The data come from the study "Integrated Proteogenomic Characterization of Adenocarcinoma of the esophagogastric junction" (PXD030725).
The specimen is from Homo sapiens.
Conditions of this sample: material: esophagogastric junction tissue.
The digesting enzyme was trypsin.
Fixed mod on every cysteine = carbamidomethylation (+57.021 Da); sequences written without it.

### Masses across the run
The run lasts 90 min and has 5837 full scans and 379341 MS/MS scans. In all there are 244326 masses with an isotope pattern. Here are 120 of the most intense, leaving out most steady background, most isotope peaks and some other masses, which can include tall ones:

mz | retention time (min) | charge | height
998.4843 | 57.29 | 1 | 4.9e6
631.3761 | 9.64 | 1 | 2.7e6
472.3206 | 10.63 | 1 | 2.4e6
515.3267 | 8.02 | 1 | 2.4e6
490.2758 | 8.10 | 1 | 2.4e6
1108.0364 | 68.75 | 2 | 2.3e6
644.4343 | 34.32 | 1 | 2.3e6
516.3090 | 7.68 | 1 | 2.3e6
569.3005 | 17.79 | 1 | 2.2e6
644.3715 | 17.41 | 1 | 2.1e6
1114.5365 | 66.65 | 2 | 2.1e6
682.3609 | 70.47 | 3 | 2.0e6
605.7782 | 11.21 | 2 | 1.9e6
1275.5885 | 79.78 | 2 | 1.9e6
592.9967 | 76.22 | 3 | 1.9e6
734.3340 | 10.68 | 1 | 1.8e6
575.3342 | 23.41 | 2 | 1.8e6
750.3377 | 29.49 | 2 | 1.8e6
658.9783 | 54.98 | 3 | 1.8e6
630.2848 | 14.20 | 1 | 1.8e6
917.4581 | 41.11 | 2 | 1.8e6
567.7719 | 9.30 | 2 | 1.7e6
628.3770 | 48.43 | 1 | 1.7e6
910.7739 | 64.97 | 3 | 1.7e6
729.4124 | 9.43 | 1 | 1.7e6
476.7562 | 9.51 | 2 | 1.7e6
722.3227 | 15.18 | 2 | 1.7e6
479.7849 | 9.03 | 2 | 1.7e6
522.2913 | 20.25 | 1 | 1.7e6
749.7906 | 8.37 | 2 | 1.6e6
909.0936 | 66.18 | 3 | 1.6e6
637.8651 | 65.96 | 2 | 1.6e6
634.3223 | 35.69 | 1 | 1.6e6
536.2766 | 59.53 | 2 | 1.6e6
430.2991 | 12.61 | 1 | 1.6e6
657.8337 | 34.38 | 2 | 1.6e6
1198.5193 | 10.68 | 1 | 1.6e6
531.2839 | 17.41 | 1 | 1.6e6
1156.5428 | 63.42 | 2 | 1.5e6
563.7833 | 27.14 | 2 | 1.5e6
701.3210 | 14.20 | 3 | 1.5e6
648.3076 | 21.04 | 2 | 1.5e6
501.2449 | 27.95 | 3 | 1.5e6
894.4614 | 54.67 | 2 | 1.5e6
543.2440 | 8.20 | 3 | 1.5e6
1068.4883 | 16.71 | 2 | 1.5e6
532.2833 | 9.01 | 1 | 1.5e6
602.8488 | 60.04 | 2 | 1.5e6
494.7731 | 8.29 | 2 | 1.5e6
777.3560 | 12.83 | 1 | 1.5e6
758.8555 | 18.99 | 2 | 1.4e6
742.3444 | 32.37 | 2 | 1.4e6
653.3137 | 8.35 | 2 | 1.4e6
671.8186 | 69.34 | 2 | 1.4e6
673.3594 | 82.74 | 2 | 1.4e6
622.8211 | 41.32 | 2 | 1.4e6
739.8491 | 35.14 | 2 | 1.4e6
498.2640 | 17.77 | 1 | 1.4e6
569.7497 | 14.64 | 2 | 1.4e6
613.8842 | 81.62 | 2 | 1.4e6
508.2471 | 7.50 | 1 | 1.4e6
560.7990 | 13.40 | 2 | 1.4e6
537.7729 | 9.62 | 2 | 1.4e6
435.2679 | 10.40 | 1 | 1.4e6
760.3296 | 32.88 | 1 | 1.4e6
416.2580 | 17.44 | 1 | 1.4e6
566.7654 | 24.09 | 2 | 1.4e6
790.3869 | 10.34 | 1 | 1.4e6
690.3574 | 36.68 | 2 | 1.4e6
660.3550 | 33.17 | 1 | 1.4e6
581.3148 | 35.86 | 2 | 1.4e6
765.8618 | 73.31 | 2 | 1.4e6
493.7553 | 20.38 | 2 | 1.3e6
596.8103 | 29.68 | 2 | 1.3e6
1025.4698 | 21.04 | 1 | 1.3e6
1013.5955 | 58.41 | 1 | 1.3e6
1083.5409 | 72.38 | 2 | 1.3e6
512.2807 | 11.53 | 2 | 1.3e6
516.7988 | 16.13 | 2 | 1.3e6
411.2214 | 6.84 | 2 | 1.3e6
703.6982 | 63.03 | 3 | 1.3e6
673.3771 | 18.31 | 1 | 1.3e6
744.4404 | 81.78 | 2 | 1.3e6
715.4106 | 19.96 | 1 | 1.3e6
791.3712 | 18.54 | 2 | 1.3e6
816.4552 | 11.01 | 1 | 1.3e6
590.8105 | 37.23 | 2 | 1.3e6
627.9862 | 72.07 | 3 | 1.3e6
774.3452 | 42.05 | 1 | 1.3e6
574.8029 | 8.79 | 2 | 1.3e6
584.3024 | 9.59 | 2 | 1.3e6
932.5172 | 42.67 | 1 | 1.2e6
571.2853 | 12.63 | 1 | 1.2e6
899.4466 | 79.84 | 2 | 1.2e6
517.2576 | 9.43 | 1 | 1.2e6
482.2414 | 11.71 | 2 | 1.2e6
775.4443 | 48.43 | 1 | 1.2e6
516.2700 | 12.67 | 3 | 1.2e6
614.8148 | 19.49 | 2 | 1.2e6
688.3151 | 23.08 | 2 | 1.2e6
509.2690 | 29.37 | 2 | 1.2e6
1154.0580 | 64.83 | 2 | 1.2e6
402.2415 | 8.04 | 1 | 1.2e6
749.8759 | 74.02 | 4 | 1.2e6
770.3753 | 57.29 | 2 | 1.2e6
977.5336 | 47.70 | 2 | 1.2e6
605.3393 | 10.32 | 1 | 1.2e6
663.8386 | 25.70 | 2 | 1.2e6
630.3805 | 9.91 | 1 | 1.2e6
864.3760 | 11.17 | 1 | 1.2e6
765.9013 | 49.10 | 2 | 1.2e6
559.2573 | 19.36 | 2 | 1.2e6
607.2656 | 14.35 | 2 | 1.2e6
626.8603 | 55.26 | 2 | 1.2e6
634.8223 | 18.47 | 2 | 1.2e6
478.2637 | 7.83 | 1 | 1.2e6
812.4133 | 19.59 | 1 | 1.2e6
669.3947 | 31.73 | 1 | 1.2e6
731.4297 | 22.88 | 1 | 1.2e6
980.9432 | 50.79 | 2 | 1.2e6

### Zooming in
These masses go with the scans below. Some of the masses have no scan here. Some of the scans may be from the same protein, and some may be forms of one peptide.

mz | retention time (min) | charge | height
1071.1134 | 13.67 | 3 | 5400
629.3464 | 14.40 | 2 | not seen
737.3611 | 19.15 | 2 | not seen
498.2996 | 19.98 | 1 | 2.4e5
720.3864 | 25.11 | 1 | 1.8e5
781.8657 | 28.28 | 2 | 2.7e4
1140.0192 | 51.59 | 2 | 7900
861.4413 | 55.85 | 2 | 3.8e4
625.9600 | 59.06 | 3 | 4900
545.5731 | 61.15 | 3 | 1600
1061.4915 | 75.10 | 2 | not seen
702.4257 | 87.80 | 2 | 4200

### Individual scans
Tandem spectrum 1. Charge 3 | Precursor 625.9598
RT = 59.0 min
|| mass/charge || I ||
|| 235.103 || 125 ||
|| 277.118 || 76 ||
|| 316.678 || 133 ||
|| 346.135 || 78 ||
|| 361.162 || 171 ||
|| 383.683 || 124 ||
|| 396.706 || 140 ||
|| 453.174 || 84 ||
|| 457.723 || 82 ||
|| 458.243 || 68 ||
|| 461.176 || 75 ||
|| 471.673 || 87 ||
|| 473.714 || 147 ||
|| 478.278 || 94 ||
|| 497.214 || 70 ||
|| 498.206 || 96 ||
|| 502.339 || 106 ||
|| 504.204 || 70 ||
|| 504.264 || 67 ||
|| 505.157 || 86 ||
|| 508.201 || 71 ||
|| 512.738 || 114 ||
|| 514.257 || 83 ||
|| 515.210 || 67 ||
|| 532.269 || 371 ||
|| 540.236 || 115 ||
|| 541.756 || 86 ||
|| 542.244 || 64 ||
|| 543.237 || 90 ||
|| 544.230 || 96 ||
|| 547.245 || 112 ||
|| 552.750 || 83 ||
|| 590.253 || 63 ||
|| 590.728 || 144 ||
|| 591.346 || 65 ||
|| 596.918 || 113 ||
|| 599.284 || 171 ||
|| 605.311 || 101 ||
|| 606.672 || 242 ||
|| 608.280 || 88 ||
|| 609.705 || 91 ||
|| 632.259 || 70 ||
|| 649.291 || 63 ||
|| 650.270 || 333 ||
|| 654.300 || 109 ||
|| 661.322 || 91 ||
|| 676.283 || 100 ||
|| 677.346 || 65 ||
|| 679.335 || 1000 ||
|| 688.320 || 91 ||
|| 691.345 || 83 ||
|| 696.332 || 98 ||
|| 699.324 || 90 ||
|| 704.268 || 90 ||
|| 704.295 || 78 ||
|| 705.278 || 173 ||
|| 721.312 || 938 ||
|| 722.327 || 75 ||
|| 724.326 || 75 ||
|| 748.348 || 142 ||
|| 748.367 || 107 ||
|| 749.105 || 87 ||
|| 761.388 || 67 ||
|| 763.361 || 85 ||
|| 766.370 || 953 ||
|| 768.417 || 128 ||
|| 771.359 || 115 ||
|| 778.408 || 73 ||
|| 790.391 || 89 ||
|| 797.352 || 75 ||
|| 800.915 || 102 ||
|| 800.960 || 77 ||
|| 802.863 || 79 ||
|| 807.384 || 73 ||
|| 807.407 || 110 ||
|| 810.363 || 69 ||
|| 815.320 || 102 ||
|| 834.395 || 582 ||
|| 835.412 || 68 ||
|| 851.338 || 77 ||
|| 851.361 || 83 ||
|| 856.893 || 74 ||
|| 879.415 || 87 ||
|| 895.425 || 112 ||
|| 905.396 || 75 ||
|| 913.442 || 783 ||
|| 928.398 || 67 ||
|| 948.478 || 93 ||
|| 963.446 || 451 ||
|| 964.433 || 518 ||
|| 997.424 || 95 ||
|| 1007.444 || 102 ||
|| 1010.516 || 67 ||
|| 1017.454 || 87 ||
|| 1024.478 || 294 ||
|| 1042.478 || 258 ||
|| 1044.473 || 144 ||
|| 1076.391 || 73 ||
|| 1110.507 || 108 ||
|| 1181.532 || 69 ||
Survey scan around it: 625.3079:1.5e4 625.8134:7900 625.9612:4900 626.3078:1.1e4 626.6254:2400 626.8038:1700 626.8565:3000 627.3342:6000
Best candidate: YKDNEAIEFSFDLER - 0.99
Explained peaks: 277.118: internal EF; 361.162: b6^2; 383.683: y6^2; 473.714: b8-17^2; 504.204: b4-17; 512.738: y8-18^2; 514.257: y4-18; 532.269: y4; 547.245: b9-17^2; 599.284: b10^2; 632.259: b5-18; 650.270: b5; 661.322: y5-18; 679.335: y5; 704.295: b6-17; 721.312: b6; 748.367: y6-18; 766.370: y6; 834.395: b7; 856.893: y14^2; 895.425: y7-18; 913.442: y7; 963.446: b8; 1024.478: y8-18; 1042.478: y8; 1110.507: b9

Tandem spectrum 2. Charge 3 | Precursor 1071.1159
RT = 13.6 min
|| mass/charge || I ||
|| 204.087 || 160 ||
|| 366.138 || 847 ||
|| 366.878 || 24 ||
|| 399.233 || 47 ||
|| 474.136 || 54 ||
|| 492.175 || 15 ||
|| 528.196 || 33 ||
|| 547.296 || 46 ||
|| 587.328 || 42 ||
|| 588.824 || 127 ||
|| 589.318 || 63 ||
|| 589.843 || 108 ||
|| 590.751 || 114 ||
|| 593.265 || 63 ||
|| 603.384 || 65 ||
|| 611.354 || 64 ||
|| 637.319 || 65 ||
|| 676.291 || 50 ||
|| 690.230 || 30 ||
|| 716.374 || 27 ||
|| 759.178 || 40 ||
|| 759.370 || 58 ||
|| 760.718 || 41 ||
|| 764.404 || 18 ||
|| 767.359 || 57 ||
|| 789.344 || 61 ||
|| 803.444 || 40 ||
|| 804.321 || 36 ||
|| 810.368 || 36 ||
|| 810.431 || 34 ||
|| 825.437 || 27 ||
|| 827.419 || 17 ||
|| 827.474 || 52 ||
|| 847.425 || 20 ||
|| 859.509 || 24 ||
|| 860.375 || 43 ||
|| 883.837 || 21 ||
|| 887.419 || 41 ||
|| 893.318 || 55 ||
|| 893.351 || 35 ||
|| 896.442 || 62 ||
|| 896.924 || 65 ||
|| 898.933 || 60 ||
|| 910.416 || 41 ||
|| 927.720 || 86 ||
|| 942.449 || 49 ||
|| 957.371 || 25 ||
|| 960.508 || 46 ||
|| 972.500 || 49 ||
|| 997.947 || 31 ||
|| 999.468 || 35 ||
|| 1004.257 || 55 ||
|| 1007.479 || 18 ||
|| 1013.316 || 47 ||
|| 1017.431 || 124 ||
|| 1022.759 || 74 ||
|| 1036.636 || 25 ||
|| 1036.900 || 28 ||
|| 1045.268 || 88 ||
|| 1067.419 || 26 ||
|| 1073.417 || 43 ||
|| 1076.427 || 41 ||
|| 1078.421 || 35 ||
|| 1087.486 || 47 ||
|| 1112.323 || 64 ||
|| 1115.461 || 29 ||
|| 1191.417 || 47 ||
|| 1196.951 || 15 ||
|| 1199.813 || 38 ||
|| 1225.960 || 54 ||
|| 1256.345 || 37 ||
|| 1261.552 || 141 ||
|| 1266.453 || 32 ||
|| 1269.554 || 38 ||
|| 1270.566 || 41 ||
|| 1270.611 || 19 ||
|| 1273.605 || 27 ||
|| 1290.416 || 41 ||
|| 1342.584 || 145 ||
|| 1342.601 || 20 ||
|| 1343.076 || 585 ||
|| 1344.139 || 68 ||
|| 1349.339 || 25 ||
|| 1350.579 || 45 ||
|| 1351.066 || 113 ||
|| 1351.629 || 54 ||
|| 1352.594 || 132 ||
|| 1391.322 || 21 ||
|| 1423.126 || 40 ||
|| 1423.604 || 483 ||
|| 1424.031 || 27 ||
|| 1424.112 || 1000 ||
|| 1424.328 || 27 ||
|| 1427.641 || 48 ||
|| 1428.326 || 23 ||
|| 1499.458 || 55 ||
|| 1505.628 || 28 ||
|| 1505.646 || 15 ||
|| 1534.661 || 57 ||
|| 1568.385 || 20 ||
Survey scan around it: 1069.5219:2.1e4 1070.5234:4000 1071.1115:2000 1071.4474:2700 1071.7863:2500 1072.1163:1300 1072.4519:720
Best candidate: unknown

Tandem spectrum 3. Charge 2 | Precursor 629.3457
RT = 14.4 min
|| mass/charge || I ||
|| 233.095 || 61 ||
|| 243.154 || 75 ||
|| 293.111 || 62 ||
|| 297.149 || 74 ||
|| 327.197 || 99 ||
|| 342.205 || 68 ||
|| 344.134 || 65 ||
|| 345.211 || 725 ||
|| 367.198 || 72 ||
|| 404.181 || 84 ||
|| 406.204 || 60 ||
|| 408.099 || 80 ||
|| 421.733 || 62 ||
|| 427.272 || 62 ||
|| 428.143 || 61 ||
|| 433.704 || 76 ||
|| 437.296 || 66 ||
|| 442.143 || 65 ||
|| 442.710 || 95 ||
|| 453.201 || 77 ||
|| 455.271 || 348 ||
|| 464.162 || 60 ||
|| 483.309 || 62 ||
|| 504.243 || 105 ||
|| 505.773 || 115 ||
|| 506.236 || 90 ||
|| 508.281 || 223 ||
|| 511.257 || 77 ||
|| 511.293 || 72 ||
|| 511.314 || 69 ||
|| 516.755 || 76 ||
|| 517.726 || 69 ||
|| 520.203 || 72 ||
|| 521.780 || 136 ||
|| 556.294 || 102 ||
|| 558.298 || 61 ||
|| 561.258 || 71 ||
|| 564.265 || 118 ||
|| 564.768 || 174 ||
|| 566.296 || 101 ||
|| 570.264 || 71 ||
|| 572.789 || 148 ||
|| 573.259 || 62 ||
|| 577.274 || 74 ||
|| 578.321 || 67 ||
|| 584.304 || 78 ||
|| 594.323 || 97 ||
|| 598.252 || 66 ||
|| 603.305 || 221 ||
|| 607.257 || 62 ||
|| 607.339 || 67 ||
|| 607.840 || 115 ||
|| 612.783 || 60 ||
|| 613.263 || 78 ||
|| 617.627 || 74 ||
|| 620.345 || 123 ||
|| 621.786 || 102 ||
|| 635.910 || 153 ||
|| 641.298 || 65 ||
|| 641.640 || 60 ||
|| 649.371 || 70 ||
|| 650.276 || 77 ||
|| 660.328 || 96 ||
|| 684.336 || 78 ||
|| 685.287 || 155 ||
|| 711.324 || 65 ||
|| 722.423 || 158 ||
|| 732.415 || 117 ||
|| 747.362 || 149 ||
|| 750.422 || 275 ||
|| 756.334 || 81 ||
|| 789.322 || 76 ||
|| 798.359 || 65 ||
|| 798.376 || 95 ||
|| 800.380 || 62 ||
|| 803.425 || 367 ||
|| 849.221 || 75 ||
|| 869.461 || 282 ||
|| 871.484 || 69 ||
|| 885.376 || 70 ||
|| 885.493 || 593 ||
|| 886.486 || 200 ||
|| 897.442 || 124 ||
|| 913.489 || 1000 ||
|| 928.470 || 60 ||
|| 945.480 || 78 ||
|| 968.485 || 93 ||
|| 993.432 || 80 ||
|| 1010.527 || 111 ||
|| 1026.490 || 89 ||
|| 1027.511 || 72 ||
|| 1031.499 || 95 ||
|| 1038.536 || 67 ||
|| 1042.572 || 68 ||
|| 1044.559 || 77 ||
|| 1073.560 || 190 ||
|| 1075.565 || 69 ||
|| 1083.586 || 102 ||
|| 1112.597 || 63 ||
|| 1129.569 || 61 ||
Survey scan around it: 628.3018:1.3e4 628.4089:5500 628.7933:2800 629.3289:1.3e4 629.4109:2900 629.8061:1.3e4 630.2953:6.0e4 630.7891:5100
Best candidate: ALNRPPTYPTK - 0.99
Explained peaks: 327.197: y3-18; 345.211: y3; 367.198: b7-17^2; 427.272: a4; 455.271: b4; 505.773: b9^2; 508.281: y4; 556.294: b10^2; 620.345: prec-18^2; 649.371: b6; 722.423: a7; 732.415: b7-18; 750.422: b7; 803.425: y7; 885.493: a8; 913.489: b8; 1010.527: b9; 1073.560: y9

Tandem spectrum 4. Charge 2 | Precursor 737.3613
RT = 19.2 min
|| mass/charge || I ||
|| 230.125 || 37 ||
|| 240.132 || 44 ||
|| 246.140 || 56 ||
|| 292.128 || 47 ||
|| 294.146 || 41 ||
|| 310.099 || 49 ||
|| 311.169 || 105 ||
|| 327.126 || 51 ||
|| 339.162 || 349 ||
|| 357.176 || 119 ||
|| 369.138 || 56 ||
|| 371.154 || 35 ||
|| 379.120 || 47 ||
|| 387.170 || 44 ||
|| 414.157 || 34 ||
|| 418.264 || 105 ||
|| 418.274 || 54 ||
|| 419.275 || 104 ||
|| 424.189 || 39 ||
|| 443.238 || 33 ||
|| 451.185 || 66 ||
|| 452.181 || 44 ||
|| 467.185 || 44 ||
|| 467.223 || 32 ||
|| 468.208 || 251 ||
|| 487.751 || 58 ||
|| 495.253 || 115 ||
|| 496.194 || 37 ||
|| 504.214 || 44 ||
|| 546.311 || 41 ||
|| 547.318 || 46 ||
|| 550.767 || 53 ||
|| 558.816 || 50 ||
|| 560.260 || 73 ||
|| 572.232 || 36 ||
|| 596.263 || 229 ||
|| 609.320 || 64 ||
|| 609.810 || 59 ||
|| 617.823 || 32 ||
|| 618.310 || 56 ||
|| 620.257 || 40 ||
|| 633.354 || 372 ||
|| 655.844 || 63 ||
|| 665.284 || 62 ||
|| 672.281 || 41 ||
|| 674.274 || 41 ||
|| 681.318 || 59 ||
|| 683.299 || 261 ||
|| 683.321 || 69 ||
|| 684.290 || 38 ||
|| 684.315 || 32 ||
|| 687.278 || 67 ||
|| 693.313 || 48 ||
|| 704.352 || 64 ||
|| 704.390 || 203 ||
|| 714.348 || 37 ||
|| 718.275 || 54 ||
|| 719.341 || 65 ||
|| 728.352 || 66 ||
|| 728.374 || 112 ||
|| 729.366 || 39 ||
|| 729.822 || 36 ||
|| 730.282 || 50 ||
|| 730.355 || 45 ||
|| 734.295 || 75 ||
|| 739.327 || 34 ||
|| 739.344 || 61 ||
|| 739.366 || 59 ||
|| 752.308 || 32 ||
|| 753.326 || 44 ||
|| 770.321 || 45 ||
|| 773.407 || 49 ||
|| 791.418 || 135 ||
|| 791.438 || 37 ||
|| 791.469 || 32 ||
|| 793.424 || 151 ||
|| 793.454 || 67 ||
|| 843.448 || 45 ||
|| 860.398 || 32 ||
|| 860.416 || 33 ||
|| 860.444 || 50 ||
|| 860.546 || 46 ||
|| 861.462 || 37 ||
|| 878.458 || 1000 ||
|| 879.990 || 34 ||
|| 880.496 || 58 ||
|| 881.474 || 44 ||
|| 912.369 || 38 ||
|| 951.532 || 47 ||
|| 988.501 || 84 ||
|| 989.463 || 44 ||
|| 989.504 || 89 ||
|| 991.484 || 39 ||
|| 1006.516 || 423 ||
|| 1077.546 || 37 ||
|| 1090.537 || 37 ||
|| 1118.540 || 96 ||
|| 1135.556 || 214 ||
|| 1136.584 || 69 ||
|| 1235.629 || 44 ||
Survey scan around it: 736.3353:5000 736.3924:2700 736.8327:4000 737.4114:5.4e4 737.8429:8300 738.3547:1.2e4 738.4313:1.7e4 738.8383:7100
Best candidate: [-17.0265]-QQVEQSSASQTGIK - 0.99
Explained peaks: 311.169: a3; 339.162: b3; 357.176: internal QVE; 418.264: y4; 451.185: b4-17; 468.208: b4; 495.253: y10-17^2; 596.263: b5; 617.823: y12^2; 633.354: y6; 665.284: b6-18; 683.299: b6; 704.390: y7; 728.352: prec-18^2; 752.308: b7-18; 770.321: b7; 773.407: y8-18; 791.418: y8; 860.444: y9-18; 878.458: y9; 988.501: y10-18; 989.504: y10-17; 1006.516: y10; 1118.540: y11-17; 1135.556: y11

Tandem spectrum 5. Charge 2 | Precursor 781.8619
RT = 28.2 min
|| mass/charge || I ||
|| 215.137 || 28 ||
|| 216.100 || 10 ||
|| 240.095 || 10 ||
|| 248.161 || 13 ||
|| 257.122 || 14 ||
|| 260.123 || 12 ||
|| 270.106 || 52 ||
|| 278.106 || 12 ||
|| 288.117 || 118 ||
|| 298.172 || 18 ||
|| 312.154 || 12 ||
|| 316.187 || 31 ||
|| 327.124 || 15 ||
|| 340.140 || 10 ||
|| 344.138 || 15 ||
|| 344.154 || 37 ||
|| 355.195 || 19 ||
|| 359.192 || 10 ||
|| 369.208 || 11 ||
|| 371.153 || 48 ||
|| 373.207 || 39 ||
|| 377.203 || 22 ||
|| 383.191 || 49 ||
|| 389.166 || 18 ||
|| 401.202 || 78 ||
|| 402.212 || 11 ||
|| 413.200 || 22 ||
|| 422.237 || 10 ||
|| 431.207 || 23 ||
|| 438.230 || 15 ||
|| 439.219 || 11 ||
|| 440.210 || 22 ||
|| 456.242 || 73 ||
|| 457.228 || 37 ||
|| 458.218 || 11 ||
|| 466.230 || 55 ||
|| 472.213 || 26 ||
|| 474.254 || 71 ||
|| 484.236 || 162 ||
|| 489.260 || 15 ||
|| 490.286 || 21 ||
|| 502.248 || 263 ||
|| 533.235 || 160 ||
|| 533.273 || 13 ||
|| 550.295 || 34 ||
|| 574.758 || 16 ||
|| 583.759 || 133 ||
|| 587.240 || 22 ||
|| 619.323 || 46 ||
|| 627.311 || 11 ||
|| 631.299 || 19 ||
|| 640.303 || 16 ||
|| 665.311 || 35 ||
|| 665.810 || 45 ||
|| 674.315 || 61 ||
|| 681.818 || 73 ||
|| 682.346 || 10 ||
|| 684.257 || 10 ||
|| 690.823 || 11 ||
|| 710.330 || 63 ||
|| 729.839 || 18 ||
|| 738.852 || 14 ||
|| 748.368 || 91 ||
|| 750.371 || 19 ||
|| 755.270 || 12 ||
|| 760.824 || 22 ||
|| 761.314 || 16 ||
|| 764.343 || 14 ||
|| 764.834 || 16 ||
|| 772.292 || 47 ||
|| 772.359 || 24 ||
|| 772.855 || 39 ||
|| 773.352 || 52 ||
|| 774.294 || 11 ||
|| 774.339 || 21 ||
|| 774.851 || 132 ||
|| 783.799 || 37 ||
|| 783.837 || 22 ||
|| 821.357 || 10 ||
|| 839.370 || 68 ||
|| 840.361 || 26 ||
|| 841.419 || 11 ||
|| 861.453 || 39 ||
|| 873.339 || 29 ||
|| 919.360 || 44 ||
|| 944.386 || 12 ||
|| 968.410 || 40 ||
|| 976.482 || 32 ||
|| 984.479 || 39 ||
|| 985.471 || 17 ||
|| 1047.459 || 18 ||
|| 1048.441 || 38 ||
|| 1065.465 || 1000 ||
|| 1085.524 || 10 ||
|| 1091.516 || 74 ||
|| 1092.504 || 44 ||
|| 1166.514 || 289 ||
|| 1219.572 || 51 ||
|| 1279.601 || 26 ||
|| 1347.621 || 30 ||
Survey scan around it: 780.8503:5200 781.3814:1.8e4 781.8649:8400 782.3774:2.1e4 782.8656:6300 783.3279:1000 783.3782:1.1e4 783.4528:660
Best candidate: SQQQDDIEELETK - 0.99
Explained peaks: 216.100: b2; 248.161: y2; 327.124: b3-17; 344.154: b3; 359.192: y3-18; 377.203: y3; 472.213: b4; 490.286: y4; 587.240: b5; 619.323: y5; 665.311: y11-18^2; 665.810: y11-17^2; 674.315: y11^2; 684.257: b6-18; 729.839: y12-17^2; 748.368: y6; 772.855: prec-18^2; 773.352: prec-17^2; 861.453: y7; 944.386: b8; 976.482: y8; 1091.516: y9; 1219.572: y10; 1347.621: y11

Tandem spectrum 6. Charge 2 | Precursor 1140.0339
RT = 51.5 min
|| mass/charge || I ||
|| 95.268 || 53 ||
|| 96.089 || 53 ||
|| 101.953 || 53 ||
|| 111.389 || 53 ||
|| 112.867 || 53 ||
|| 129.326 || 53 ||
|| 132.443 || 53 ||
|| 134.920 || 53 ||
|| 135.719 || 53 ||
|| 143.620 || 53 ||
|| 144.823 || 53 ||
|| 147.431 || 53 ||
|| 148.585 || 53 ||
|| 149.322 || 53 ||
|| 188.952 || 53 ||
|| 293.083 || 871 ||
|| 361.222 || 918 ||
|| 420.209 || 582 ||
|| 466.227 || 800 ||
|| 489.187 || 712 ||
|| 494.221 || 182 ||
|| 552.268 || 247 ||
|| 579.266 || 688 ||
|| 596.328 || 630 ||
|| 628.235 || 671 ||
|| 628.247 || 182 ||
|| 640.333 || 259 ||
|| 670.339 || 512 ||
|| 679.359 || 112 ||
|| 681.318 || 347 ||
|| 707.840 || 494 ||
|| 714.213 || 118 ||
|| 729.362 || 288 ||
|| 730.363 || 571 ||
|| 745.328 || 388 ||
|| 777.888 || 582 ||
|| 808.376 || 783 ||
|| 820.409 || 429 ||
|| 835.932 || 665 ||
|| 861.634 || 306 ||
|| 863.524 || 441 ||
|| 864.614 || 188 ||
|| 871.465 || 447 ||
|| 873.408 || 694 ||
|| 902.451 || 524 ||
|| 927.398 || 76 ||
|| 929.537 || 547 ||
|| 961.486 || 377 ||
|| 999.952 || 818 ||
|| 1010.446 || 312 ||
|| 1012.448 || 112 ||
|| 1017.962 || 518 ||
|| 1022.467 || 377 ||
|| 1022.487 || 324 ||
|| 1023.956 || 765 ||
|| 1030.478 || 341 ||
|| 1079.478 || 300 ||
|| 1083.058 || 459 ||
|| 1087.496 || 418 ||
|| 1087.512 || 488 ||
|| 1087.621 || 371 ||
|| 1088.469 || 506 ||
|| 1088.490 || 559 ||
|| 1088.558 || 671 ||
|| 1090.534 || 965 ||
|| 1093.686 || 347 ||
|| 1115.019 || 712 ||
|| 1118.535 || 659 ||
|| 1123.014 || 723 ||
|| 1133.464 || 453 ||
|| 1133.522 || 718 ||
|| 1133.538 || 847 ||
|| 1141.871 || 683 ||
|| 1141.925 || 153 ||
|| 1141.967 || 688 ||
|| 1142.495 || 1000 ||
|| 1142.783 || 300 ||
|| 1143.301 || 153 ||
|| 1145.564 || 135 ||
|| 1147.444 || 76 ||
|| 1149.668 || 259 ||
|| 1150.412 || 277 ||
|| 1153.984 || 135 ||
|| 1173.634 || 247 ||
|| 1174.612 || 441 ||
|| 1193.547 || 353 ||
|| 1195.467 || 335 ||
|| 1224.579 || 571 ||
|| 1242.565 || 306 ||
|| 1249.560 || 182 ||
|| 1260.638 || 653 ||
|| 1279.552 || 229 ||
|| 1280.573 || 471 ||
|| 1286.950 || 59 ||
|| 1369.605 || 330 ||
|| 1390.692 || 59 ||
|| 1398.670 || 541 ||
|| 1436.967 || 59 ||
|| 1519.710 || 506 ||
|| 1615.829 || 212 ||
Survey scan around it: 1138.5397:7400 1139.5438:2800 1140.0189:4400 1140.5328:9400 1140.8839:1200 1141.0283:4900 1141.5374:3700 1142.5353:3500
Best candidate: none found

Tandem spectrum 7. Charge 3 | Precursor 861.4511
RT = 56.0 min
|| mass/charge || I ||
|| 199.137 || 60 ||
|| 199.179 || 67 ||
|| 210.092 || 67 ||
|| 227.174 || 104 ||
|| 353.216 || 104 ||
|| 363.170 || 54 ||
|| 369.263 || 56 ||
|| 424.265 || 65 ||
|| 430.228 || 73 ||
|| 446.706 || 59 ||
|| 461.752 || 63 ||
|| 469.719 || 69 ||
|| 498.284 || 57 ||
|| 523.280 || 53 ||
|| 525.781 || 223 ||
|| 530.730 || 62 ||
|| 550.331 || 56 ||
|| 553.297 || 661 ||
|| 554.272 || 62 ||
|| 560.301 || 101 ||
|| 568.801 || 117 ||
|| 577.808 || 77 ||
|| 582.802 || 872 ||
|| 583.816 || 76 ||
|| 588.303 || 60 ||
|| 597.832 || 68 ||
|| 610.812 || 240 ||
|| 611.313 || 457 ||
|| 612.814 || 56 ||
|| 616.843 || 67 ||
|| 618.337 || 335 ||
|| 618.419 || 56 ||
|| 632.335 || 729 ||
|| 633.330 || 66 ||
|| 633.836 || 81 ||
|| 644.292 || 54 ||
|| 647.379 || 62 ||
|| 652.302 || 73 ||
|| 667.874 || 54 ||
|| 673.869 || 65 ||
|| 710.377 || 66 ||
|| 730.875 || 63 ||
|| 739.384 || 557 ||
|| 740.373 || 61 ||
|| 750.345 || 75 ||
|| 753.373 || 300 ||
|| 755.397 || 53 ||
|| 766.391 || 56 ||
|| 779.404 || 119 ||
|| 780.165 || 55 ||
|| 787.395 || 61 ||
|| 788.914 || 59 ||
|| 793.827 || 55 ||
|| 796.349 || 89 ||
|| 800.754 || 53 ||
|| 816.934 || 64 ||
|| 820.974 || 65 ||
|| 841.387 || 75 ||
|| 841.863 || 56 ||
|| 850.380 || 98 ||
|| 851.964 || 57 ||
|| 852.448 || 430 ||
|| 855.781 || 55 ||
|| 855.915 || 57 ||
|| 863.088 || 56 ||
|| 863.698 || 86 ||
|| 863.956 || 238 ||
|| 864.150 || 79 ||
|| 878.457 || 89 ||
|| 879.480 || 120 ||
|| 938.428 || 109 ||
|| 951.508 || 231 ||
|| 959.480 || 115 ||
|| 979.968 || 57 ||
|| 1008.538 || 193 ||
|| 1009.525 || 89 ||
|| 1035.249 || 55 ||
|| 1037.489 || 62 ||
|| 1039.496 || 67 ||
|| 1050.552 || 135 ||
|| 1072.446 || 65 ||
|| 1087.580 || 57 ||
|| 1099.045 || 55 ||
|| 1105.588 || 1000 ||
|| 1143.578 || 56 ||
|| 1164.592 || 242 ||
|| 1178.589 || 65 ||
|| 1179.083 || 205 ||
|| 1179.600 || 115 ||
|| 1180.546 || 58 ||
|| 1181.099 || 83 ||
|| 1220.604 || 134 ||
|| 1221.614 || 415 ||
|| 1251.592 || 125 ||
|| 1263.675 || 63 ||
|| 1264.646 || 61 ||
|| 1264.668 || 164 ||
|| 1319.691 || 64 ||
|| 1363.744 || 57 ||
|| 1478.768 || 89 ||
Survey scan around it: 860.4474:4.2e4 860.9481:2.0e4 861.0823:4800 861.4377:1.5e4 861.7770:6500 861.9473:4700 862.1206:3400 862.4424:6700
Best candidate: unidentified

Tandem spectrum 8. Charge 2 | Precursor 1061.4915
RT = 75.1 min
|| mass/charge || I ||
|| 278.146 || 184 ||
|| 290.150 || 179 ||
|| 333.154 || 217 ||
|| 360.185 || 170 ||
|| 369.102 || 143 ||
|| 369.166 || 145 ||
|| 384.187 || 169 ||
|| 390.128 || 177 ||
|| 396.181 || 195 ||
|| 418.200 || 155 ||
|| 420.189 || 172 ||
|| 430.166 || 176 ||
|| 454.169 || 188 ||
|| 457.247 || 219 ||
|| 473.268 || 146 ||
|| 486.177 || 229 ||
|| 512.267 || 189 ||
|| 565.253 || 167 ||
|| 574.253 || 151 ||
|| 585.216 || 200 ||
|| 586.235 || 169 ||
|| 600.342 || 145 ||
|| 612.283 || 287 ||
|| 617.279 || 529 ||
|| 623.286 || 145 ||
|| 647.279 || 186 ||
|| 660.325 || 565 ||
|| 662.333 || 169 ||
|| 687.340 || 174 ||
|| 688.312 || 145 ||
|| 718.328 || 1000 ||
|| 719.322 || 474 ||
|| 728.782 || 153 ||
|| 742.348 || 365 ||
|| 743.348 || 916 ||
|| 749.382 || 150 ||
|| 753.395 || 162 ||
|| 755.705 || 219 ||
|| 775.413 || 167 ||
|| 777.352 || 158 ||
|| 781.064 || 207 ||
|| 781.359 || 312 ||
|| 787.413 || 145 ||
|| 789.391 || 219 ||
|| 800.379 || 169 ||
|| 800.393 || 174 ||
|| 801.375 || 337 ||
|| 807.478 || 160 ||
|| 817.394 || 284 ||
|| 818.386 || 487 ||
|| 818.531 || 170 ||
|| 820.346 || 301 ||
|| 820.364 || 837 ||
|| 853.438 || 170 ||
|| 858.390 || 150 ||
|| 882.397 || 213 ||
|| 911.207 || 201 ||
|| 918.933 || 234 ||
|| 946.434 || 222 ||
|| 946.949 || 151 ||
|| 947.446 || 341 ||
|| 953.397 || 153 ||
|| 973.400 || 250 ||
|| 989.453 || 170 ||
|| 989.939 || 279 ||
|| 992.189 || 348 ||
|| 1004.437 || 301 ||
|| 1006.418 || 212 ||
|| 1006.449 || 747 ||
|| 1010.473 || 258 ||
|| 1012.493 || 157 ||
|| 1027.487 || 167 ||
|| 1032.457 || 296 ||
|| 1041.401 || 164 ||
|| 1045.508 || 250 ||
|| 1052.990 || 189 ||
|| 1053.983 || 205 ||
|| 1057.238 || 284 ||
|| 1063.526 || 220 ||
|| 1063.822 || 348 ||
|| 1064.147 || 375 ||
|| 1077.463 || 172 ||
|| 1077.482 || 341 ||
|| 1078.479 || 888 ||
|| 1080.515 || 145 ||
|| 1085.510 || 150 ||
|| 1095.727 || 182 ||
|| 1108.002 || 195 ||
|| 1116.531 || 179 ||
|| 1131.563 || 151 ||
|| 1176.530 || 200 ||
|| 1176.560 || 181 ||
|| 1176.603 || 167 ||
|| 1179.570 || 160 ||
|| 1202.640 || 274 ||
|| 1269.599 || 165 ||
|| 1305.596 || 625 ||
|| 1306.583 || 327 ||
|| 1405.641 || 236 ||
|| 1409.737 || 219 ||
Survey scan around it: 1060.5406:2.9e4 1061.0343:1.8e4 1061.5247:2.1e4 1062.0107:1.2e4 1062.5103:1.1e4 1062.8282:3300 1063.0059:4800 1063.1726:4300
Best candidate: GLDTETTVEVAWCELQDR - 0.99
Explained peaks: 290.150: y2; 418.200: y3; 617.279: b6; 660.325: y5; 718.328: b7; 817.394: b8; 820.364: y6; 918.933: y15^2; 946.434: b9; 1006.449: y7; 1027.487: b10-18; 1045.508: b10; 1052.990: prec-17^2; 1077.482: y8; 1116.531: b11; 1176.560: y9; 1305.596: y10

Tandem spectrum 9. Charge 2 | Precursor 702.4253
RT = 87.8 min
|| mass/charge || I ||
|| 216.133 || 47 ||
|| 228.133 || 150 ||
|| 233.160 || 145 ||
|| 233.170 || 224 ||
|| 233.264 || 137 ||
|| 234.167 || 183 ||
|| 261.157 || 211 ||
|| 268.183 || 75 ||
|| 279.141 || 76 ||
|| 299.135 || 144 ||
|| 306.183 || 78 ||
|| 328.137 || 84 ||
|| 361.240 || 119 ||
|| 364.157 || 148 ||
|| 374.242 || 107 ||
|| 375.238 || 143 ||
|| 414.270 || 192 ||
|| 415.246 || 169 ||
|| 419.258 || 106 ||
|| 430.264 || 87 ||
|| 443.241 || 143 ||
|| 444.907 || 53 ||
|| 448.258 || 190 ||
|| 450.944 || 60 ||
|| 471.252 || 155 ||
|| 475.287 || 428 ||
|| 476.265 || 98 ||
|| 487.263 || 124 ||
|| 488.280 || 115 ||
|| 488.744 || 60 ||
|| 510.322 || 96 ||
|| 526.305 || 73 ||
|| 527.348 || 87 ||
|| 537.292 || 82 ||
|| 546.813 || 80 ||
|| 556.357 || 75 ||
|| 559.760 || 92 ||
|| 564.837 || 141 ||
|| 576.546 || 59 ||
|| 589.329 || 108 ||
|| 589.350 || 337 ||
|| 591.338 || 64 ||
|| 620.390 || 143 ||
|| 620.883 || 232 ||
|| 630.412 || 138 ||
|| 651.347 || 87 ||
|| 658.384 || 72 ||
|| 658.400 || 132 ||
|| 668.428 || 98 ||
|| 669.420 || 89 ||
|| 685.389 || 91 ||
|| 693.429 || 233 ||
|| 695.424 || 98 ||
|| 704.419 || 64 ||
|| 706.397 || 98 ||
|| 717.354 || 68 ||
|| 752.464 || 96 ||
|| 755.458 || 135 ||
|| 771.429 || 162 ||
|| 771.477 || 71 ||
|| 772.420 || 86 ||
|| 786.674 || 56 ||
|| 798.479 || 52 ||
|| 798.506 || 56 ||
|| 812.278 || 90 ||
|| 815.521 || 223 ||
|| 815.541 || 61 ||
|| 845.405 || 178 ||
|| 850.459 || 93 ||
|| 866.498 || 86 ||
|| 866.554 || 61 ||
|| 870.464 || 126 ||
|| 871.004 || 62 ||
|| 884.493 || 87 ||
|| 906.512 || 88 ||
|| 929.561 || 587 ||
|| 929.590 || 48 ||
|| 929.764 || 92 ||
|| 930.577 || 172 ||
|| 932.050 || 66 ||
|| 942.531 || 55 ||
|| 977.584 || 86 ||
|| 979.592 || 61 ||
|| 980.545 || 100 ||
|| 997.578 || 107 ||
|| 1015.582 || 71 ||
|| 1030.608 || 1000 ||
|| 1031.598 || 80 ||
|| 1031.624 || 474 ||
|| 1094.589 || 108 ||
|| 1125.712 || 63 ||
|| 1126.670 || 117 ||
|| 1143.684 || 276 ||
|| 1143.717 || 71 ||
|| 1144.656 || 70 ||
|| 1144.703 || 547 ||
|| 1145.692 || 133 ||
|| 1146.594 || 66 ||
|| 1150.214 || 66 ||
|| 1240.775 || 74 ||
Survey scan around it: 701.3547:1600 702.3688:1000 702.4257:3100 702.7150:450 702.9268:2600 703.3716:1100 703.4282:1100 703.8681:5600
Best candidate: FLLTNLLLDTLK - 0.99
Explained peaks: 233.160: a2; 261.157: b2; 361.240: y3; 374.242: b3; 475.287: b4; 476.265: y4; 589.329: b5; 589.350: y5; 685.389: b6-17; 693.429: prec-18^2; 798.479: b7-17; 798.506: y7-17; 815.521: y7; 929.561: y8; 1030.608: y9; 1126.670: y10-17; 1143.684: y10; 1144.656: b10

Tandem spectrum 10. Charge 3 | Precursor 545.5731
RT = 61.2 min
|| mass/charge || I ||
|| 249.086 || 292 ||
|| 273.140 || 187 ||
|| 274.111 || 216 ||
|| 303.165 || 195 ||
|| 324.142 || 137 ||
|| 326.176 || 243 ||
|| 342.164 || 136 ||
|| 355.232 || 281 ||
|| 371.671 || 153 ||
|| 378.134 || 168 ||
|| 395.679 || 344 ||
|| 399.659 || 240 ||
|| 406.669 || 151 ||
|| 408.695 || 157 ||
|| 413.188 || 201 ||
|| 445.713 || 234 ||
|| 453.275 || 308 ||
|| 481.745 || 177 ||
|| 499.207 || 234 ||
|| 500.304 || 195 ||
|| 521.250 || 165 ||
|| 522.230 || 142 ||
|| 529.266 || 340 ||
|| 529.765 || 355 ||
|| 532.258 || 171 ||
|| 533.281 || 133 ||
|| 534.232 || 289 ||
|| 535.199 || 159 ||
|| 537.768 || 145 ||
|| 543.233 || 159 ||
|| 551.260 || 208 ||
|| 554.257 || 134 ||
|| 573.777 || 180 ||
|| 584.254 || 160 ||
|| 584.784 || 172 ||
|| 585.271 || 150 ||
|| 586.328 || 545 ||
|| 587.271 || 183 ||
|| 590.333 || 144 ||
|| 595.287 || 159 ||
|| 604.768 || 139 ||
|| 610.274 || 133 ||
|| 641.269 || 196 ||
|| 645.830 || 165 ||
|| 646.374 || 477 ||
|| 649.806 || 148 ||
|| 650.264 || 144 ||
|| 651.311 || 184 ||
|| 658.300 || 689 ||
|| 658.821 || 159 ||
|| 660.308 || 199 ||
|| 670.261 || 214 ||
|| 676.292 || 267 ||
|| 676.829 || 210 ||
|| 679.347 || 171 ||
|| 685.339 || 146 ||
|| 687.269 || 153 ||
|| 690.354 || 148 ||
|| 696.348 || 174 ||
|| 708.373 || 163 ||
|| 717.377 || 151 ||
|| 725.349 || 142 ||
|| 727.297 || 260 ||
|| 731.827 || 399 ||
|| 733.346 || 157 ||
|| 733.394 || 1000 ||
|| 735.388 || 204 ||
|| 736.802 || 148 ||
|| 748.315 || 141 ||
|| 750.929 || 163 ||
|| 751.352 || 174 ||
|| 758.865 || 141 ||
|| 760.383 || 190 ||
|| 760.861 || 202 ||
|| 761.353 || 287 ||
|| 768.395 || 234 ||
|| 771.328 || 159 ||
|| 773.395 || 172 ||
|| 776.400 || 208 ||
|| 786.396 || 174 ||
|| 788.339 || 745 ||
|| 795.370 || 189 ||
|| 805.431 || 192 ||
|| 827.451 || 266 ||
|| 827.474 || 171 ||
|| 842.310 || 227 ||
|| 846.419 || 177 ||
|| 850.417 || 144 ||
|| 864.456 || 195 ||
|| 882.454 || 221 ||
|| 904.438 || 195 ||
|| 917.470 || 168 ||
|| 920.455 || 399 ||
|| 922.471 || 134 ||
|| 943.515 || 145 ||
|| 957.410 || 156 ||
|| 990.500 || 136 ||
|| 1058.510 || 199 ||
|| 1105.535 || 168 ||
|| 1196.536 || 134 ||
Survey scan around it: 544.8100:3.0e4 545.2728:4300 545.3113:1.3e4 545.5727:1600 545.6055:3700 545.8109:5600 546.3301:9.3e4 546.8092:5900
Best candidate: DGFEEHFGLNYLGH - 0.55; alternatively none of these - 0.45
Explained peaks: 326.176: y3; 529.266: y9^2; 529.765: y9^2 isotope; 584.784: y10-18^2; 585.271: y10-17^2; 649.806: y11-17^2; 658.300: y11^2; 731.827: y12^2; 751.352: y13-18^2; 773.395: y7; 920.455: y8

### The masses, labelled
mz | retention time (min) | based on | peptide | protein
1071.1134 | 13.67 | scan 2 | unknown | -
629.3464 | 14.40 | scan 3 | ALNRPPTYPTK | EIF5
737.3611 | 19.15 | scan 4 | [-17.0265]-QQVEQSSASQTGIK | WNK1
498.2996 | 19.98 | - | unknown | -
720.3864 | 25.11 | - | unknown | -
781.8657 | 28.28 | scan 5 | SQQQDDIEELETK | WNK1
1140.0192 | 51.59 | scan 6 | unknown | -
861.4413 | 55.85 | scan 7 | unknown | -
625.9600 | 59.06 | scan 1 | YKDNEAIEFSFDLER | WNK1
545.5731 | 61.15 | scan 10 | DGFEEHFGLNYLGH (uncertain) | DHRSX, if the peptide is right
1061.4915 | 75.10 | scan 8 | GLDTETTVEVAWCELQDR | WNK1
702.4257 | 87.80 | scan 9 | FLLTNLLLDTLK | DHRSX

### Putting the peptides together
- Scans 1, 4, 5 and 8: 4 peptides of Serine/threonine-protein kinase WNK1 (WNK1, Q9H4A3). These scans cover residues 198-210, 238-255, 516-530 and 591-604 of its 2382 residues.